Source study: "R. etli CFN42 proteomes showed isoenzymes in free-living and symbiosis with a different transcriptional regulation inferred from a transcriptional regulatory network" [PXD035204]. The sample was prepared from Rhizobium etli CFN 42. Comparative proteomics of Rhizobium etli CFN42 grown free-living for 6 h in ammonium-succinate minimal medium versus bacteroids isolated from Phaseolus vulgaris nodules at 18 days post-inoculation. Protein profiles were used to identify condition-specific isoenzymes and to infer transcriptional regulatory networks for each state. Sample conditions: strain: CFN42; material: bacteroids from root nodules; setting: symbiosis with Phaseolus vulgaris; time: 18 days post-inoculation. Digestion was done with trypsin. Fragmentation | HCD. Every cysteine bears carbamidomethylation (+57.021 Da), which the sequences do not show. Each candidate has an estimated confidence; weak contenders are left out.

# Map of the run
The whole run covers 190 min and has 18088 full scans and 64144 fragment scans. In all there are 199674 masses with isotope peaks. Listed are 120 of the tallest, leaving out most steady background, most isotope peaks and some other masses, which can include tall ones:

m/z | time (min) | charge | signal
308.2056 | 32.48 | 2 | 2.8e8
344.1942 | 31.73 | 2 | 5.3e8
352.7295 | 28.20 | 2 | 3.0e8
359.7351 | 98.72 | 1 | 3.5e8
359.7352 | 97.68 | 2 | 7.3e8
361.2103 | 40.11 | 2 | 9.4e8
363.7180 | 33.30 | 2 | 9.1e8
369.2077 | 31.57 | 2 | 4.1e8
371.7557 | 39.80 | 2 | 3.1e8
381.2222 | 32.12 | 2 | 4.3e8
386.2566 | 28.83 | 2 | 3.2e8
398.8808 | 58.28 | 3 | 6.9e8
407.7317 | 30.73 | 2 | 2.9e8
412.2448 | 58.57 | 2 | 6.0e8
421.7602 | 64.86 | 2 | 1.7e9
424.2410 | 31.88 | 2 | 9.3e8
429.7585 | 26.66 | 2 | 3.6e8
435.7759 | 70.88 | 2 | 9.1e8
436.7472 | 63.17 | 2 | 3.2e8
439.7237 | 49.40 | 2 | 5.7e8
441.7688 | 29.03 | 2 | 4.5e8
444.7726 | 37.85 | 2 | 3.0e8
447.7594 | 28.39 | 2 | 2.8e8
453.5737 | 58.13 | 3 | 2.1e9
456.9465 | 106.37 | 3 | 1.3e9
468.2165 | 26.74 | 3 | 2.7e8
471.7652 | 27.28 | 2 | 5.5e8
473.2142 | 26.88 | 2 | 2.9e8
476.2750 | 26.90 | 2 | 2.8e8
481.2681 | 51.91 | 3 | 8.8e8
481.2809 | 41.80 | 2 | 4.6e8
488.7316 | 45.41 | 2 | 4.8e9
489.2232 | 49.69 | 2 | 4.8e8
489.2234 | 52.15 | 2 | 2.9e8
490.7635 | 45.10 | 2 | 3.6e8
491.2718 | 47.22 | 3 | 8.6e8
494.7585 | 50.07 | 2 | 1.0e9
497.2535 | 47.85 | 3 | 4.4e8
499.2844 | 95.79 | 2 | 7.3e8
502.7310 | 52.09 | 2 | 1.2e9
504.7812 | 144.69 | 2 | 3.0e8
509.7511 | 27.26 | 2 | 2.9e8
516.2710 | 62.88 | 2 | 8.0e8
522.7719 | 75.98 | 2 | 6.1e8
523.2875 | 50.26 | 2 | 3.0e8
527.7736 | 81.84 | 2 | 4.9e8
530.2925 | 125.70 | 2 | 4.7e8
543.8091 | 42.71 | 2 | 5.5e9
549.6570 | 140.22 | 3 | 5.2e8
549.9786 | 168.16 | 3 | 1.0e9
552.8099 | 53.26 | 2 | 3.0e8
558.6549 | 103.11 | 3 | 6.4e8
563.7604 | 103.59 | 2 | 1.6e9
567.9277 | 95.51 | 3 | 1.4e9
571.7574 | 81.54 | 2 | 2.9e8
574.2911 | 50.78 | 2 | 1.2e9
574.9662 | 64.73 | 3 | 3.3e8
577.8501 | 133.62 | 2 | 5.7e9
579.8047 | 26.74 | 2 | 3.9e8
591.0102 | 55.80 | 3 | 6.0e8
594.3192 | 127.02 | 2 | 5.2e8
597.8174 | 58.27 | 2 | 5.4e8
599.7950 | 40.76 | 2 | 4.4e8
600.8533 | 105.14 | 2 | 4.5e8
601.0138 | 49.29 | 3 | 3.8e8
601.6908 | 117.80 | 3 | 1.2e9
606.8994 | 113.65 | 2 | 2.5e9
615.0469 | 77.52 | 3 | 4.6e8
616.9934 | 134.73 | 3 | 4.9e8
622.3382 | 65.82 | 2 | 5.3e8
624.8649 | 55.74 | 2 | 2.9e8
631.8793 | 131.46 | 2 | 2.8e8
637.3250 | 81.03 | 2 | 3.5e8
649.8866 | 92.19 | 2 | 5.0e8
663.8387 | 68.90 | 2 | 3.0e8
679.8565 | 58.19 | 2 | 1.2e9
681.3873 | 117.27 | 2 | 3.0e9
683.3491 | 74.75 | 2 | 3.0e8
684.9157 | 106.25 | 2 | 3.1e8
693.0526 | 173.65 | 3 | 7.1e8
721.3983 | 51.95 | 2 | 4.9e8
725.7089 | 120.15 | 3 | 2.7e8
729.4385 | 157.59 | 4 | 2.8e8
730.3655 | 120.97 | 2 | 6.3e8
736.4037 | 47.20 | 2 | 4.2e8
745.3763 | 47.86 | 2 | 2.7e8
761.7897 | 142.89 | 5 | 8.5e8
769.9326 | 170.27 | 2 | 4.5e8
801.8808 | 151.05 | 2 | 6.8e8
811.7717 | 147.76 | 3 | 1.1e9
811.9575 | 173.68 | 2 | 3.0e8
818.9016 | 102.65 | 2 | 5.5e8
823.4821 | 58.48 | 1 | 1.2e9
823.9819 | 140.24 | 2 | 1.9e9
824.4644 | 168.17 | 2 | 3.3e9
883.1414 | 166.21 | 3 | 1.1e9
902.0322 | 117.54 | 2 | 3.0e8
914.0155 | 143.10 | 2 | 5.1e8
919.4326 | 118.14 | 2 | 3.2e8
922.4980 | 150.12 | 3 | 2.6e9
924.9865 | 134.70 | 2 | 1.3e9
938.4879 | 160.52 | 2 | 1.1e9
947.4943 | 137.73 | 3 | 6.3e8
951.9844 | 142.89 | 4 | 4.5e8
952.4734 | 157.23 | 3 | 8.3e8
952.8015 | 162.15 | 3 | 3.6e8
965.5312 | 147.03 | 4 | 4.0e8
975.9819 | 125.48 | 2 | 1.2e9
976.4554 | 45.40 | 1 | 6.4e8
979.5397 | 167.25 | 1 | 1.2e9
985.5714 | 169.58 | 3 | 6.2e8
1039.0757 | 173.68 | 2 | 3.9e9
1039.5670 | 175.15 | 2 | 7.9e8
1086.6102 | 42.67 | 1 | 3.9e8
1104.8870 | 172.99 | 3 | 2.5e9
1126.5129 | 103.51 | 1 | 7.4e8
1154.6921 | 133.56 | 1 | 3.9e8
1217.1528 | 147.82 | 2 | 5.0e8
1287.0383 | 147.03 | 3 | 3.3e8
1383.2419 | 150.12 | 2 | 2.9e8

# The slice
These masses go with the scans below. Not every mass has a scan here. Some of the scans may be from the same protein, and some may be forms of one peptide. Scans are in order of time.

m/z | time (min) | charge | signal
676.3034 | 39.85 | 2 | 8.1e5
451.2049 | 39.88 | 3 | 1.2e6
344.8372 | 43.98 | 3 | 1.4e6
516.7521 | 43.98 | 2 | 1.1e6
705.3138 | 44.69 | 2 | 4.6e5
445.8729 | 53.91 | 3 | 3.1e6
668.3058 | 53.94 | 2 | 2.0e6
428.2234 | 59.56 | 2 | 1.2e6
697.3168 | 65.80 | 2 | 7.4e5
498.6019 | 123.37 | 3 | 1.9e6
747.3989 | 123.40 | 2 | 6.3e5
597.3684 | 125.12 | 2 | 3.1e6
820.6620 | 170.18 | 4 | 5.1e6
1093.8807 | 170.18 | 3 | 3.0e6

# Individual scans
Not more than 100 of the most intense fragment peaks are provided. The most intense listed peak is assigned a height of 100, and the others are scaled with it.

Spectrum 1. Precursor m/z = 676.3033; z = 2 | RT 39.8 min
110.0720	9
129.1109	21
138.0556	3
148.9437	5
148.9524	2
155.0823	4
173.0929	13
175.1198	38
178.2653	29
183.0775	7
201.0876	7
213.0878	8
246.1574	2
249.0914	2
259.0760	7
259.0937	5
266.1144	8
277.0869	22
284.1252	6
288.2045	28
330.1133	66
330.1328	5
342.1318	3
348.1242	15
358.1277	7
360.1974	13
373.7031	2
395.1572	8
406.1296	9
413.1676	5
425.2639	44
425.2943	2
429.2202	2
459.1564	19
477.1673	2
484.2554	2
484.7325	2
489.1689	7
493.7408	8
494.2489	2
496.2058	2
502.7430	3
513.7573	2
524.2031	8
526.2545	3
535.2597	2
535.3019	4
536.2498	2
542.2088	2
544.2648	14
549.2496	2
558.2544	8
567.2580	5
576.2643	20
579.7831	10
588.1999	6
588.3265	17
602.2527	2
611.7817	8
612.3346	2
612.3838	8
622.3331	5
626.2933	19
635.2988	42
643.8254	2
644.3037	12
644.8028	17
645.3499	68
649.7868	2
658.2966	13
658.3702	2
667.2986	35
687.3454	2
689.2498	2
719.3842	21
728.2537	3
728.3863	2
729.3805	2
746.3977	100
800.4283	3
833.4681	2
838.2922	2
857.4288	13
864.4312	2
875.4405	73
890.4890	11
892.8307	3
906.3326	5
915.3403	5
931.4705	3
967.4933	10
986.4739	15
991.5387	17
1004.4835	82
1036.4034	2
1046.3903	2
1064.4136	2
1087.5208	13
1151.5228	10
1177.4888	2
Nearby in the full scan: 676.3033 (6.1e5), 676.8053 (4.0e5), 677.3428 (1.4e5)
Peak labels: 110.0720 (imm. H); 173.0929 (a_2); 175.1198 (y_1); 183.0775 (b_2-H2O); 201.0876 (b_2); 249.0914 (internal M(+15.99)E-CO); 259.0760 (internal M(+15.99)E-H2O); 259.0937 (internal EE); 277.0869 (internal M(+15.99)E); 284.1252 (b_3-CH4SO); 288.2045 (y_2); 330.1133 (b_3-H2O); 348.1242 (b_3); 373.7031 (y_6 2+); 406.1296 (internal M(+15.99)EE); 413.1676 (b_4-CH4SO); 425.2639 (y_3); 429.2202 (y_7-H2O 2+); 459.1564 (b_4-H2O); 477.1673 (b_4); 493.7408 (y_8-H2O 2+); 502.7430 (y_8 2+); 542.2088 (b_5-CH4SO); 544.2648 (y_9-CH4SO 2+); 567.2580 (y_9-H2O 2+); 576.2643 (y_9 2+); 579.7831 (y_10-CH4SO 2+); 588.1999 (b_5-H2O); 588.3265 (y_4); 611.7817 (y_10 2+); 644.3037 (p-CH4SO 2+); 644.8028 (p-CH4SO 2+ isotope); 645.3499 (y_5); 667.2986 (p-H2O 2+); 689.2498 (b_6-H2O); 728.3863 (y_6-H2O); 746.3977 (y_6); 857.4288 (y_7-H2O); 875.4405 (y_7); 986.4739 (y_8-H2O); 1004.4835 (y_8); 1036.4034 (a_9); 1046.3903 (b_9-H2O); 1064.4136 (b_9); 1087.5208 (y_9-CH4SO); 1151.5228 (y_9); 1177.4888 (b_10)
Putative peptide: EAM(+15.99)EETGYHLR - 99%

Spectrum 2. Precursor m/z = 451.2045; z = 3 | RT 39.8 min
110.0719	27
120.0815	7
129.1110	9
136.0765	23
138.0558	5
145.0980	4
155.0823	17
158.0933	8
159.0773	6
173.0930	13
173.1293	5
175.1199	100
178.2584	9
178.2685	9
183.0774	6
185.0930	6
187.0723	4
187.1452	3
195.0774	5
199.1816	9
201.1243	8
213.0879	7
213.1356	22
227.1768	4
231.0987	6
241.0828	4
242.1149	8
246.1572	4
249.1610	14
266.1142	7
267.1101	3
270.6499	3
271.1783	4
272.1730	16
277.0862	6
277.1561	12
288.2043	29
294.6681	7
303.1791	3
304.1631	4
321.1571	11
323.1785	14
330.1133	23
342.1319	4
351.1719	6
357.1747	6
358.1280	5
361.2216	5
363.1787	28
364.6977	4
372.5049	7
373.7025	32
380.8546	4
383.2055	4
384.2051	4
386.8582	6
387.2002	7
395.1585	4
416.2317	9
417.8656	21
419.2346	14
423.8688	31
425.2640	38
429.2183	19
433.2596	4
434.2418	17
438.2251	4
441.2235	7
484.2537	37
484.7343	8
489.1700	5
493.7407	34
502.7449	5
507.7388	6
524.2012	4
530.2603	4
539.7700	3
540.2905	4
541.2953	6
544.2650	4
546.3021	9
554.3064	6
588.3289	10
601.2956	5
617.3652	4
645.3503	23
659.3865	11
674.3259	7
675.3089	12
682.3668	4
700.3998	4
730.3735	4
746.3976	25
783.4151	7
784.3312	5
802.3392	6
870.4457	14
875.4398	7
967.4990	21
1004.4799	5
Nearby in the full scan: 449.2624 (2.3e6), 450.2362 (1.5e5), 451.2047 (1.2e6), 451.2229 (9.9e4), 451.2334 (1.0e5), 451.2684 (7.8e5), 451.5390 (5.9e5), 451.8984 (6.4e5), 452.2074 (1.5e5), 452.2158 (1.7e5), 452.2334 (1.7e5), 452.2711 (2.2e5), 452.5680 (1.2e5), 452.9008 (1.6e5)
The same neutral mass as scan 1, in a different charge state and at about the same time. The peaks in common include scan 1's y_3, y_4, y_5, y_6, y_6 2+, y_7, y_8 and y_8 2+.
Peak labels: 110.0719 (imm. H); 136.0765 (imm. Y); 158.0933 (y_1-NH3); 159.0773 (internal TG); 173.0930 (a_2); 175.1199 (y_1); 183.0774 (b_2-H2O); 213.0879 (internal ET-H2O); 213.1356 (y_3 2+); 231.0987 (internal ET); 271.1783 (y_2-NH3); 277.0862 (internal M(+15.99)E); 288.2043 (y_2); 294.6681 (y_4 2+); 323.1785 (y_5 2+); 330.1133 (b_3-H2O); 364.6977 (y_6-H2O 2+); 373.7025 (y_6 2+); 425.2640 (y_3); 429.2183 (y_7-H2O 2+); 438.2251 (y_7 2+); 493.7407 (y_8-H2O 2+); 502.7449 (y_8 2+); 588.3289 (y_4); 645.3503 (y_5); 746.3976 (y_6); 875.4398 (y_7); 1004.4799 (y_8)
Putative peptide: EAM(+15.99)EETGYHLR - 99%

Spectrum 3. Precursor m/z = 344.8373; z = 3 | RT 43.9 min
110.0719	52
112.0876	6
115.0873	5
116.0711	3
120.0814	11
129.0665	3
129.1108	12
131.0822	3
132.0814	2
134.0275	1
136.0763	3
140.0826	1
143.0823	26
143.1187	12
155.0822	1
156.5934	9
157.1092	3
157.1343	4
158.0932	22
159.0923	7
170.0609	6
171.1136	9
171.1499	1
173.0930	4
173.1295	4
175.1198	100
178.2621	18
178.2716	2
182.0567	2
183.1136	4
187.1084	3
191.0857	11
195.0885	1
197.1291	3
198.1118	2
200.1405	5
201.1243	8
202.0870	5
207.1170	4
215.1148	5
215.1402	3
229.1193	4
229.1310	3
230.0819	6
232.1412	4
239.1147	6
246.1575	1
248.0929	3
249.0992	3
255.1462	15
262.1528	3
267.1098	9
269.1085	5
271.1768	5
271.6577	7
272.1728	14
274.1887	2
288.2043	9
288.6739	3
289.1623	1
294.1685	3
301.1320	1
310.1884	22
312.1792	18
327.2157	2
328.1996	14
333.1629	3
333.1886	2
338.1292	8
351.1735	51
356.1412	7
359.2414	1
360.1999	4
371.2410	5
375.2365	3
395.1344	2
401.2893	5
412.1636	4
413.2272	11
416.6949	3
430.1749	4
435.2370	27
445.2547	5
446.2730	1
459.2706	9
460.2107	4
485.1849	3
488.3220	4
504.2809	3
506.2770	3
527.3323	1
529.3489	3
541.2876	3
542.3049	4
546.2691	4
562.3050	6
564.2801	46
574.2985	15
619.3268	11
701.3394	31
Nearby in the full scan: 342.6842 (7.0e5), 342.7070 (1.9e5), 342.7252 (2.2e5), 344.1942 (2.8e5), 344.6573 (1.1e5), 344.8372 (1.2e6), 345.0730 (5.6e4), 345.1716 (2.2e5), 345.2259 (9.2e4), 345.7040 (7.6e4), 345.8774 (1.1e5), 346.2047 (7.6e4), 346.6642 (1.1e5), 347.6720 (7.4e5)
Peak labels: 110.0719 (imm. H); 112.0876 (imm. R-NH3); 136.0763 (imm. Y); 157.1092 (y_1-H2O); 158.0932 (y_1-NH3); 173.1295 (a_2); 175.1198 (y_1); 183.1136 (b_2-H2O); 201.1243 (b_2); 239.1147 (internal HE-CO); 249.0992 (internal HE-H2O); 255.1462 (y_2-NH3); 267.1098 (internal HE); 269.1085 (internal MH); 272.1728 (y_2); 338.1292 (internal SMH-H2O); 351.1735 (y_5 2+); 356.1412 (internal SMH); 412.1636 (internal HEY-H2O); 416.6949 (y_6 2+); 430.1749 (internal HEY); 435.2370 (y_3); 460.2107 (y_7 2+); 485.1849 (internal SMHE); 546.2691 (y_4-H2O); 564.2801 (y_4); 701.3394 (y_5)
Putative peptide: LSMHEYPR - 99%

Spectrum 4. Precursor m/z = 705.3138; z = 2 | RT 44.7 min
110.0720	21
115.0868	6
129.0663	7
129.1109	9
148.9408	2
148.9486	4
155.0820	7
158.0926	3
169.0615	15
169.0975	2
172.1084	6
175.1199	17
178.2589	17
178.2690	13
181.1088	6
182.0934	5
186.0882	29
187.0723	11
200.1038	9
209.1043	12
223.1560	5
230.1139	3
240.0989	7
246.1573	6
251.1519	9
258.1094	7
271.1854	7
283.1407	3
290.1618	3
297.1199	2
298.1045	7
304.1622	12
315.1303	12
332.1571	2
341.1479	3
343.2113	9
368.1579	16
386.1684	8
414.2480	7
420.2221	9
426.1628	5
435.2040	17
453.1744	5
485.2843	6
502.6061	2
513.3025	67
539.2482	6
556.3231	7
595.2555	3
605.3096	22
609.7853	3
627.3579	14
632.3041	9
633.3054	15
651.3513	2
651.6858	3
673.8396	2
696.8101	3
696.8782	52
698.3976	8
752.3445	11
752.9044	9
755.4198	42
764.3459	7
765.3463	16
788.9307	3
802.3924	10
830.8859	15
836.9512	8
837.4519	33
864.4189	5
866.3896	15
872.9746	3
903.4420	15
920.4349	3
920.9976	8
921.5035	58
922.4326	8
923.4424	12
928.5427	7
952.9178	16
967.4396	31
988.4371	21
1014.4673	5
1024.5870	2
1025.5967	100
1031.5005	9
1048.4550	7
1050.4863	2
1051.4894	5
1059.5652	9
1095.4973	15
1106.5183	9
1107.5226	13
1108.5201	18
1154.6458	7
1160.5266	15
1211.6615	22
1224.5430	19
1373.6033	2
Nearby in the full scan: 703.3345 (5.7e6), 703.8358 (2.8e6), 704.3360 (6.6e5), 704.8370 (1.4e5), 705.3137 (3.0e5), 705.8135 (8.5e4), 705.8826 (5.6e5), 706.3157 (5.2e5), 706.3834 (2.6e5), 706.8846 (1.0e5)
Peak labels: 158.0926 (a_2); 169.0615 (b_2-NH3); 175.1199 (y_1); 186.0882 (b_2); 297.1199 (b_3-H2O); 298.1045 (b_3-NH3); 304.1622 (y_2); 315.1303 (b_3); 368.1579 (internal QEQ-H2O); 386.1684 (internal QEQ); 426.1628 (b_4-NH3); 435.2040 (y_3); 539.2482 (y_9-H2O 2+); 605.3096 (y_5); 752.3445 (y_6); 802.3924 (y_7-CH4SO); 866.3896 (y_7); 903.4420 (y_8-CH4SO); 967.4396 (y_8); 1031.5005 (y_9-CH4SO); 1095.4973 (y_9); 1224.5430 (y_10)
Putative peptide: GQEQTNM(+15.99)GLMER - 99%

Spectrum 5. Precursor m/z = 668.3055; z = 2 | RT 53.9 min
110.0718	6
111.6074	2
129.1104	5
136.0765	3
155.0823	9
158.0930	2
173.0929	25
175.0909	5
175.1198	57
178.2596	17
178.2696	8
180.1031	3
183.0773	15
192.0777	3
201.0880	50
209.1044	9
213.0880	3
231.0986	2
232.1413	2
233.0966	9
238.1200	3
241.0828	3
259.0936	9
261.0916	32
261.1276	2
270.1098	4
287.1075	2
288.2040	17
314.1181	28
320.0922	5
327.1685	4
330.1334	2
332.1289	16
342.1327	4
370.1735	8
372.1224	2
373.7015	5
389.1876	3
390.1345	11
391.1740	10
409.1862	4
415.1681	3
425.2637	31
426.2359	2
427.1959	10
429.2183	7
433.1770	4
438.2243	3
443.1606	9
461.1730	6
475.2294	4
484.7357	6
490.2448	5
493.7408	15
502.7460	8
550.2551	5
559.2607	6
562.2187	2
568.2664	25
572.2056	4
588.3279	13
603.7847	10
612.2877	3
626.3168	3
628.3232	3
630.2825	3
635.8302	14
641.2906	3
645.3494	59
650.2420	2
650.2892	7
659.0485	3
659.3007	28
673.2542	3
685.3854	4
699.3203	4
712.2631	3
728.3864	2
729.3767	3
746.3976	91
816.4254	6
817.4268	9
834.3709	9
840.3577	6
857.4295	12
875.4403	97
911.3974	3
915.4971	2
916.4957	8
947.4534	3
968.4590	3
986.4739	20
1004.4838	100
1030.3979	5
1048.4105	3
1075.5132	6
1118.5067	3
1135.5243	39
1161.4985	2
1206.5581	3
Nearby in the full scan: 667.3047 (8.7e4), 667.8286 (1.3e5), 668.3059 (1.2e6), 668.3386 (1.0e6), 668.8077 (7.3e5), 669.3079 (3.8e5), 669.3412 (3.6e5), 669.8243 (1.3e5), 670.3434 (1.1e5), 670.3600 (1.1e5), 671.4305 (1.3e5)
Compared with scan 2, the neutral mass is about 16.00 Da lighter. Recurring here: scan 2's y_4, y_5, y_6, y_6 2+, y_7, y_7 2+, y_8 and y_8 2+.
Peak labels: 110.0718 (imm. H); 136.0765 (imm. Y); 158.0930 (y_1-NH3); 173.0929 (a_2); 175.1198 (y_1); 183.0773 (b_2-H2O); 201.0880 (b_2); 213.0880 (internal ET-H2O); 231.0986 (internal ET); 233.0966 (internal ME-CO); 241.0828 (internal EE-H2O); 259.0936 (internal EE); 261.0916 (internal ME); 288.2040 (y_2); 314.1181 (b_3-H2O); 332.1289 (b_3); 372.1224 (internal MEE-H2O); 373.7015 (y_6 2+); 390.1345 (internal MEE); 425.2637 (y_3); 429.2183 (y_7-H2O 2+); 433.1770 (a_4); 438.2243 (y_7 2+); 443.1606 (b_4-H2O); 461.1730 (b_4); 493.7408 (y_8-H2O 2+); 502.7460 (y_8 2+); 559.2607 (y_9-H2O 2+); 568.2664 (y_9 2+); 572.2056 (b_5-H2O); 588.3279 (y_4); 603.7847 (y_10 2+); 628.3232 (y_5-NH3); 645.3494 (y_5); 659.3007 (p-H2O 2+); 673.2542 (b_6-H2O); 728.3864 (y_6-H2O); 729.3767 (y_6-NH3); 746.3976 (y_6); 857.4295 (y_7-H2O); 875.4403 (y_7); 986.4739 (y_8-H2O); 1004.4838 (y_8); 1030.3979 (b_9-H2O); 1048.4105 (b_9); 1118.5067 (y_9-NH3); 1135.5243 (y_9); 1161.4985 (b_10); 1206.5581 (y_10)
Putative peptide: EAMEETGYHLR - 99%
Probably mixed in: IM(+15.99)QLGFSHACR, charge 2, m/z 668.32; its peaks: 261.1276 (b_2); 389.1876 (b_3); 630.2825 (y_5); 834.3709 (y_7); 947.4534 (y_8); 1075.5132 (y_9)

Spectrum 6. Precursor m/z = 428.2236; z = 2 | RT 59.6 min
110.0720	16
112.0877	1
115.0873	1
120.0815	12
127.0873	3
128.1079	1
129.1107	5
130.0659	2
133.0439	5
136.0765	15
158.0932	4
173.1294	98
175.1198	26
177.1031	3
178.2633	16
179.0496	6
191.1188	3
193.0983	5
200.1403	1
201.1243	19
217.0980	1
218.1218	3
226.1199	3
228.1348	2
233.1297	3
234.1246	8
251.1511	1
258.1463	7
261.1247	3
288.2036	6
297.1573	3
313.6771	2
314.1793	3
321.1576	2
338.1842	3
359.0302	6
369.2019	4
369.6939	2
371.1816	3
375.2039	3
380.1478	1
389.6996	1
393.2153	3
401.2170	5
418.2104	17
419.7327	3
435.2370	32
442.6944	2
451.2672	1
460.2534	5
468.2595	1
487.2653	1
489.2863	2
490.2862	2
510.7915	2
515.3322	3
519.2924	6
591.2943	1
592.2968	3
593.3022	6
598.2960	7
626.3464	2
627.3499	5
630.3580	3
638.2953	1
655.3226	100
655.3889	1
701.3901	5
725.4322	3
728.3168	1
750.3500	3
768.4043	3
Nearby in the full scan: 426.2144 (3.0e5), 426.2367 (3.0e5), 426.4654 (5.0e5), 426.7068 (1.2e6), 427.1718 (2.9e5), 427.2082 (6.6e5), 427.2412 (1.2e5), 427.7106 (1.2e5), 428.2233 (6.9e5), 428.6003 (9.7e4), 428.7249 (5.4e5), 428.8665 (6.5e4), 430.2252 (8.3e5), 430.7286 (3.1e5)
Peak labels: 112.0877 (imm. R-NH3); 136.0765 (imm. Y); 158.0932 (y_1-NH3); 173.1294 (a_2); 175.1198 (y_1); 201.1243 (b_2); 233.1297 (internal YP-CO); 258.1463 (b_3); 261.1247 (internal YP); 321.1576 (y_2-NH3); 338.1842 (y_2); 418.2104 (y_3-NH3); 435.2370 (y_3); 598.2960 (y_4); 638.2953 (y_5-NH3); 655.3226 (y_5); 768.4043 (y_6)
Putative peptide: SLGYPYR - 99%

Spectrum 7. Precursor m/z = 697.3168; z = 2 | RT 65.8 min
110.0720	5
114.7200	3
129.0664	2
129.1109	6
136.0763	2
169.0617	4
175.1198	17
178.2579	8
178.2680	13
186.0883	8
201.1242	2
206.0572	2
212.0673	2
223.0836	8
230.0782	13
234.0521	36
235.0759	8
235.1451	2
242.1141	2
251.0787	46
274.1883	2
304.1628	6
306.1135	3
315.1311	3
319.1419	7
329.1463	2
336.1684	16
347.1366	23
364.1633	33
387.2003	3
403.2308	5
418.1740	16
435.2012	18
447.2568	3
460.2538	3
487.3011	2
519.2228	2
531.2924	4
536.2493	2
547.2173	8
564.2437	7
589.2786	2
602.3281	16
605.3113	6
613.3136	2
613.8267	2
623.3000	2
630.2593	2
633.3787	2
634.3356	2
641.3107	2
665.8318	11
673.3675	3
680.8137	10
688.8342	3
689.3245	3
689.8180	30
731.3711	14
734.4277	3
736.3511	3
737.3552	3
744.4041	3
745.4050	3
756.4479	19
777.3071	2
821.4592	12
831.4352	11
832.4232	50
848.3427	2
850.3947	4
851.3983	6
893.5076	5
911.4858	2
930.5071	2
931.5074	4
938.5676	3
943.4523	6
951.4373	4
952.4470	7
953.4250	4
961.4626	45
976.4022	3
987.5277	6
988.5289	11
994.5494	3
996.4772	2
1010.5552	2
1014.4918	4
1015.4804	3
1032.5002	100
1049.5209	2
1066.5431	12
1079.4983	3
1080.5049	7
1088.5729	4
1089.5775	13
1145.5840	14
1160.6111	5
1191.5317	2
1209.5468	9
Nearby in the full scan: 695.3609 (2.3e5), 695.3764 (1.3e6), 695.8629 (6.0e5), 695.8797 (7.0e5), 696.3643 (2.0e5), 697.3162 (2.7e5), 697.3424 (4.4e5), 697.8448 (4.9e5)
Relative to scan 4, the neutral mass is about 15.99 Da lighter. Shared peaks include that scan's b_2, b_3, y_1, y_2, y_3 and y_5. Shifted by that mass: that scan's y_6 to 736.3511, y_7 to 850.3947, y_8 to 951.4373, y_9 to 1079.4983.
Peak labels: 169.0617 (b_2-NH3); 175.1198 (y_1); 186.0883 (b_2); 304.1628 (y_2); 315.1311 (b_3); 418.1740 (y_3-NH3); 435.2012 (y_3); 605.3113 (y_5); 736.3511 (y_6); 850.3947 (y_7); 951.4373 (y_8); 1079.4983 (y_9)
Putative peptide: GQEQTNMGLMER - 90%
Probably mixed in: M(+15.99)SATGVSAADVVNR, charge 2, m/z 697.34; its peaks: 235.0759 (b_2); 306.1135 (b_3); 487.3011 (y_4); 602.3281 (y_5); 673.3675 (y_6); 744.4041 (y_7); 831.4352 (y_8); 930.5071 (y_9); 987.5277 (y_10); 1088.5729 (y_11)

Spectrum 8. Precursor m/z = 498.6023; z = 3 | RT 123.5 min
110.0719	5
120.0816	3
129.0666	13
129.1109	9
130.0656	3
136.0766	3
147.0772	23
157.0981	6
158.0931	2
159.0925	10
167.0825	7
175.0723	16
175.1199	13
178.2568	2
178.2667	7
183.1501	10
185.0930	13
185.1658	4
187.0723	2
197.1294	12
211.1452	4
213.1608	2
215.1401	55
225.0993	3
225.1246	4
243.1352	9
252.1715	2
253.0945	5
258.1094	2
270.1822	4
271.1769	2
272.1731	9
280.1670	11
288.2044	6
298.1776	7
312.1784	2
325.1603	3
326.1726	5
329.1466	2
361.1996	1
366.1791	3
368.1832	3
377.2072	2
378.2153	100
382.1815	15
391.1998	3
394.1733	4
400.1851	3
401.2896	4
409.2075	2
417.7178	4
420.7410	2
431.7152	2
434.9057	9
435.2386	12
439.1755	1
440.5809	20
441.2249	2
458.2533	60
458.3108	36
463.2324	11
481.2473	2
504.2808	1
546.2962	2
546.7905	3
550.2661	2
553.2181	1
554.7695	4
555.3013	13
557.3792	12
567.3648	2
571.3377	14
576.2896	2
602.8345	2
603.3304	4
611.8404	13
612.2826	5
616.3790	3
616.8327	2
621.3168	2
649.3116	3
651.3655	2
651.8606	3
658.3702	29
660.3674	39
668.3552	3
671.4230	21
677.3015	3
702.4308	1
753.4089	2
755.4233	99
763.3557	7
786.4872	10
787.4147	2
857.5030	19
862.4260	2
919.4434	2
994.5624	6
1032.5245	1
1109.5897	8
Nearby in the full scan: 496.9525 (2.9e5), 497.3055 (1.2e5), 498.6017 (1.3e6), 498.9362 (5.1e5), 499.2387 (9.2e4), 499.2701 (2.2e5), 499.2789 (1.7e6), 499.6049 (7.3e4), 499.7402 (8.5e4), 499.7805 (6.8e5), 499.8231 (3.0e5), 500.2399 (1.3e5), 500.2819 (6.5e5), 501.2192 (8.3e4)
Peak labels: 110.0719 (imm. H); 147.0772 (a_2); 158.0931 (y_1-NH3); 159.0925 (imm. W); 175.0723 (b_2); 175.1199 (y_1); 270.1822 (internal VGI); 271.1769 (y_2-NH3); 280.1670 (internal SPI-H2O); 288.2044 (y_2); 298.1776 (internal SPI); 326.1726 (internal PID); 366.1791 (internal IDH); 401.2896 (y_3); 420.7410 (y_7-NH3 2+); 439.1755 (internal DHW); 440.5809 (y_11 3+); 458.3108 (y_4); 463.2324 (internal PIDH); 546.2962 (y_9-H2O 2+); 546.7905 (y_9-NH3 2+); 553.2181 (internal DHWN); 555.3013 (y_9 2+); 557.3792 (y_5); 602.8345 (y_10-H2O 2+); 603.3304 (y_10-NH3 2+); 611.8404 (y_10 2+); 649.3116 (internal PIDHW); 651.3655 (y_11-H2O 2+); 651.8606 (y_11-NH3 2+); 660.3674 (y_11 2+); 671.4230 (y_6); 763.3557 (internal PIDHWN); 857.5030 (y_7); 994.5624 (y_8); 1109.5897 (y_9)
Putative peptide: SSPIDHWNVGILR - 99%

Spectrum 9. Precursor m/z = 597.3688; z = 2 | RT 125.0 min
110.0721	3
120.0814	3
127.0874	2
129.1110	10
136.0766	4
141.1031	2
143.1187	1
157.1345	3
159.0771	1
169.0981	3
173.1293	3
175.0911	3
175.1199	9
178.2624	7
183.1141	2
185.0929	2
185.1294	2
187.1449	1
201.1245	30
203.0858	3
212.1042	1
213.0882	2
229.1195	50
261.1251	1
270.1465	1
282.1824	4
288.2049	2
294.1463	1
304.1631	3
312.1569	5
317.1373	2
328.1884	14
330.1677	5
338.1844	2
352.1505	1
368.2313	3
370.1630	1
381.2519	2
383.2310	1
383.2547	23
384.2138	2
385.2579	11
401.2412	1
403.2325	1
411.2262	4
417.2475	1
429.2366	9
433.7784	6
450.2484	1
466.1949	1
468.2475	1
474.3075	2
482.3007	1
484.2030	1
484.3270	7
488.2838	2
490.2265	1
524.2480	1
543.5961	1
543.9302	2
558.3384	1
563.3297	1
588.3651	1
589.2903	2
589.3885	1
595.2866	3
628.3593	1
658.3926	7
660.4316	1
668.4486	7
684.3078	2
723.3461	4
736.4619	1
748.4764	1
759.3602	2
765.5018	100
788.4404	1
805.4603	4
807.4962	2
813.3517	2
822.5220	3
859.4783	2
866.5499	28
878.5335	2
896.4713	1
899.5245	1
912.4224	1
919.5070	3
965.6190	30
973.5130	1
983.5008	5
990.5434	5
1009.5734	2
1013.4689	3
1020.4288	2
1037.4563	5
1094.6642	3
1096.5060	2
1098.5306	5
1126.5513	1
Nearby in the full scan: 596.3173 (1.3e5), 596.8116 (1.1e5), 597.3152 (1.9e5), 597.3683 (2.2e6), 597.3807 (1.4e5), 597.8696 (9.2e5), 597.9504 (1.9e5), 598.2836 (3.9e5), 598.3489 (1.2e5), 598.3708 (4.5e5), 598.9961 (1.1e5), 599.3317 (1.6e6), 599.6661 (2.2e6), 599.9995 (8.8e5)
Peak labels: 141.1031 (internal PA-CO); 157.1345 (internal AL-CO); 169.0981 (internal PA); 175.1199 (y_1); 185.1294 (internal AL); 201.1245 (a_2); 229.1195 (b_2); 270.1465 (internal TPA); 282.1824 (internal PAL); 288.2049 (y_2); 312.1569 (internal EVT-H2O); 328.1884 (b_3); 330.1677 (internal EVT); 368.2313 (y_3-NH3); 381.2519 (internal PALV); 383.2310 (internal TPAL); 383.2547 (y_7 2+); 385.2579 (y_3); 401.2412 (a_4); 411.2262 (b_4-H2O); 429.2366 (b_4); 433.7784 (y_8 2+); 474.3075 (y_9-H2O 2+); 484.3270 (y_4); 588.3651 (p-H2O 2+); 668.4486 (y_6); 748.4764 (y_7-NH3); 765.5018 (y_7); 866.5499 (y_8); 965.6190 (y_9); 1094.6642 (y_10)
Putative peptide: VEVTPALVPLR - 99%
Probably mixed in: AMANFGLAELR, charge 2, m/z 596.81; its peaks: 203.0858 (b_2); 417.2475 (y_3); 488.2838 (y_4); 658.3926 (y_6); 805.4603 (y_7); 919.5070 (y_8); 990.5434 (y_9)

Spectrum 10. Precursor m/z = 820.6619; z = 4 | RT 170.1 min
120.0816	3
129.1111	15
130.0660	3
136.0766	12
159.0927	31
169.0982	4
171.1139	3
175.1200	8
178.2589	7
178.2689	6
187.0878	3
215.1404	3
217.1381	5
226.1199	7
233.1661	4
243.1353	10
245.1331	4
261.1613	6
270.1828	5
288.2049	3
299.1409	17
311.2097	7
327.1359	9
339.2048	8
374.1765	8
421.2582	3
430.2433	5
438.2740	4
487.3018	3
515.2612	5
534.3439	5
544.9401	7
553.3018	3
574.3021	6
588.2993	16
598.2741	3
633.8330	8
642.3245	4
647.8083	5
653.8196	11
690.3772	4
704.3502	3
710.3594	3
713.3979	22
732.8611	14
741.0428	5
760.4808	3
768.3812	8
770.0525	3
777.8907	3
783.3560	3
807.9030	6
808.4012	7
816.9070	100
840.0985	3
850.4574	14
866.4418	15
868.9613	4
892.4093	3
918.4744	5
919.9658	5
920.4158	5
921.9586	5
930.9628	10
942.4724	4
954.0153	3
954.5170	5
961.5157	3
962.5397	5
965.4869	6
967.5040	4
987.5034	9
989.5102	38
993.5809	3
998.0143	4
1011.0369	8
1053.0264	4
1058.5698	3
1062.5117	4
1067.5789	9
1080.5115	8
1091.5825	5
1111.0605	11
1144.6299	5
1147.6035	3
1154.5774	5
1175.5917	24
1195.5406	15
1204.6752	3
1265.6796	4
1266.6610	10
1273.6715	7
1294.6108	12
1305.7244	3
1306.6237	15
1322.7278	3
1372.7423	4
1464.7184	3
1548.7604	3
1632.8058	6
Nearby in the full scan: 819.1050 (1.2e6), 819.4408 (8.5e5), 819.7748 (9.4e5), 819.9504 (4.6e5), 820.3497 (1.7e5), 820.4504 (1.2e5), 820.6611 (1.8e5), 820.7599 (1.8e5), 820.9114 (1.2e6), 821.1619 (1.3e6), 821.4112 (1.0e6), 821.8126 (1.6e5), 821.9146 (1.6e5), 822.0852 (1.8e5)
Peak labels: 159.0927 (imm. W); 169.0982 (internal PA); 171.1139 (internal AV); 175.1200 (y_1); 215.1404 (internal IE-CO); 217.1381 (internal MI-CO); 226.1199 (internal PAG); 243.1353 (internal IE); 245.1331 (internal MI); 270.1828 (internal GLV); 288.2049 (y_2); 339.2048 (internal PAGL); 374.1765 (internal MIE); 421.2582 (b_4); 438.2740 (internal PAGLV); 487.3018 (y_4); 534.3439 (b_5); 544.9401 (y_15 3+); 553.3018 (internal PAGLVD); 588.2993 (b_11 2+); 598.2741 (y_10 2+); 647.8083 (y_11 2+); 653.8196 (b_12 2+); 704.3502 (y_12 2+); 710.3594 (b_13 2+); 713.3979 (y_6); 732.8611 (y_13 2+); 768.3812 (y_14 2+); 807.9030 (y_15-H2O 2+); 808.4012 (y_15-NH3 2+); 816.9070 (y_15 2+); 850.4574 (y_7); 866.4418 (y_16 2+); 918.4744 (b_9); 921.9586 (y_17-H2O 2+); 930.9628 (y_17 2+); 961.5157 (a_10); 965.4869 (y_8); 987.5034 (y_18 2+); 989.5102 (b_10); 1053.0264 (y_19 2+); 1062.5117 (y_9-H2O); 1080.5115 (y_9); 1147.6035 (a_11); 1175.5917 (b_11); 1195.5406 (y_10); 1294.6108 (y_11); 1306.6237 (b_12); 1464.7184 (y_13); 1548.7604 (b_14); 1632.8058 (y_15)
Putative peptide: LAVHLN(+0.98)GDPAWMIEVPAGLVDDDHPEQAIR - 90%

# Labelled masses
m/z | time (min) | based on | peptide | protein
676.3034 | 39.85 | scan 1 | EAM(+15.99)EETGYHLR | GDP-mannose pyrophosphatase (Q2KA48)
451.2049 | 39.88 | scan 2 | EAM(+15.99)EETGYHLR | GDP-mannose pyrophosphatase (Q2KA48)
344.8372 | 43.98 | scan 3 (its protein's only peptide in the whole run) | LSMHEYPR | Probable acetyl-CoA synthetase protein (Q2K3R4) (rests on one peptide)
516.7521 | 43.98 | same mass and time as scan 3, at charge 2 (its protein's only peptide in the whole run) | LSMHEYPR | Probable acetyl-CoA synthetase protein (Q2K3R4) (rests on one peptide)
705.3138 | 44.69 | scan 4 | GQEQTNM(+15.99)GLMER | Probable transcriptional regulator protein, AraC family (Q2K102)
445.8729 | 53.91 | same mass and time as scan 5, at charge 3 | EAMEETGYHLR | GDP-mannose pyrophosphatase (Q2KA48)
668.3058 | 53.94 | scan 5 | EAMEETGYHLR | GDP-mannose pyrophosphatase (Q2KA48)
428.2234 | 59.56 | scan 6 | SLGYPYR | Probable transcriptional regulator protein, AraC family (Q2K102)
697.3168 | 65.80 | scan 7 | GQEQTNMGLMER | Probable transcriptional regulator protein, AraC family (Q2K102)
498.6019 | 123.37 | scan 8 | SSPIDHWNVGILR | Probable transcriptional regulator protein, AraC family (Q2K102)
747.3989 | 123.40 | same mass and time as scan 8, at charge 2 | SSPIDHWNVGILR | Probable transcriptional regulator protein, AraC family (Q2K102)
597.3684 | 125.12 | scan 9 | VEVTPALVPLR | Probable transcriptional regulator protein, AraC family (Q2K102)
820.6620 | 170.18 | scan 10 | LAVHLN(+0.98)GDPAWMIEVPAGLVDDDHPEQAIR | GDP-mannose pyrophosphatase (Q2KA48)
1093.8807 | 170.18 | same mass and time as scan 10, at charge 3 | LAVHLN(+0.98)GDPAWMIEVPAGLVDDDHPEQAIR | GDP-mannose pyrophosphatase (Q2KA48)

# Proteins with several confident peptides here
- Scans 1, 2, 5 and 10: 2 peptides of GDP-mannose pyrophosphatase (RHE_CH01485, Q2KA48). These scans cover residues 71-100 and 102-112 of its 196 residues.
- Scans 4, 6, 7, 8 and 9: 4 peptides of Probable transcriptional regulator protein, AraC family (RHE_PE00361, Q2K102). These scans cover residues 36-46, 116-128, 152-158 and 242-253 of its 380 residues.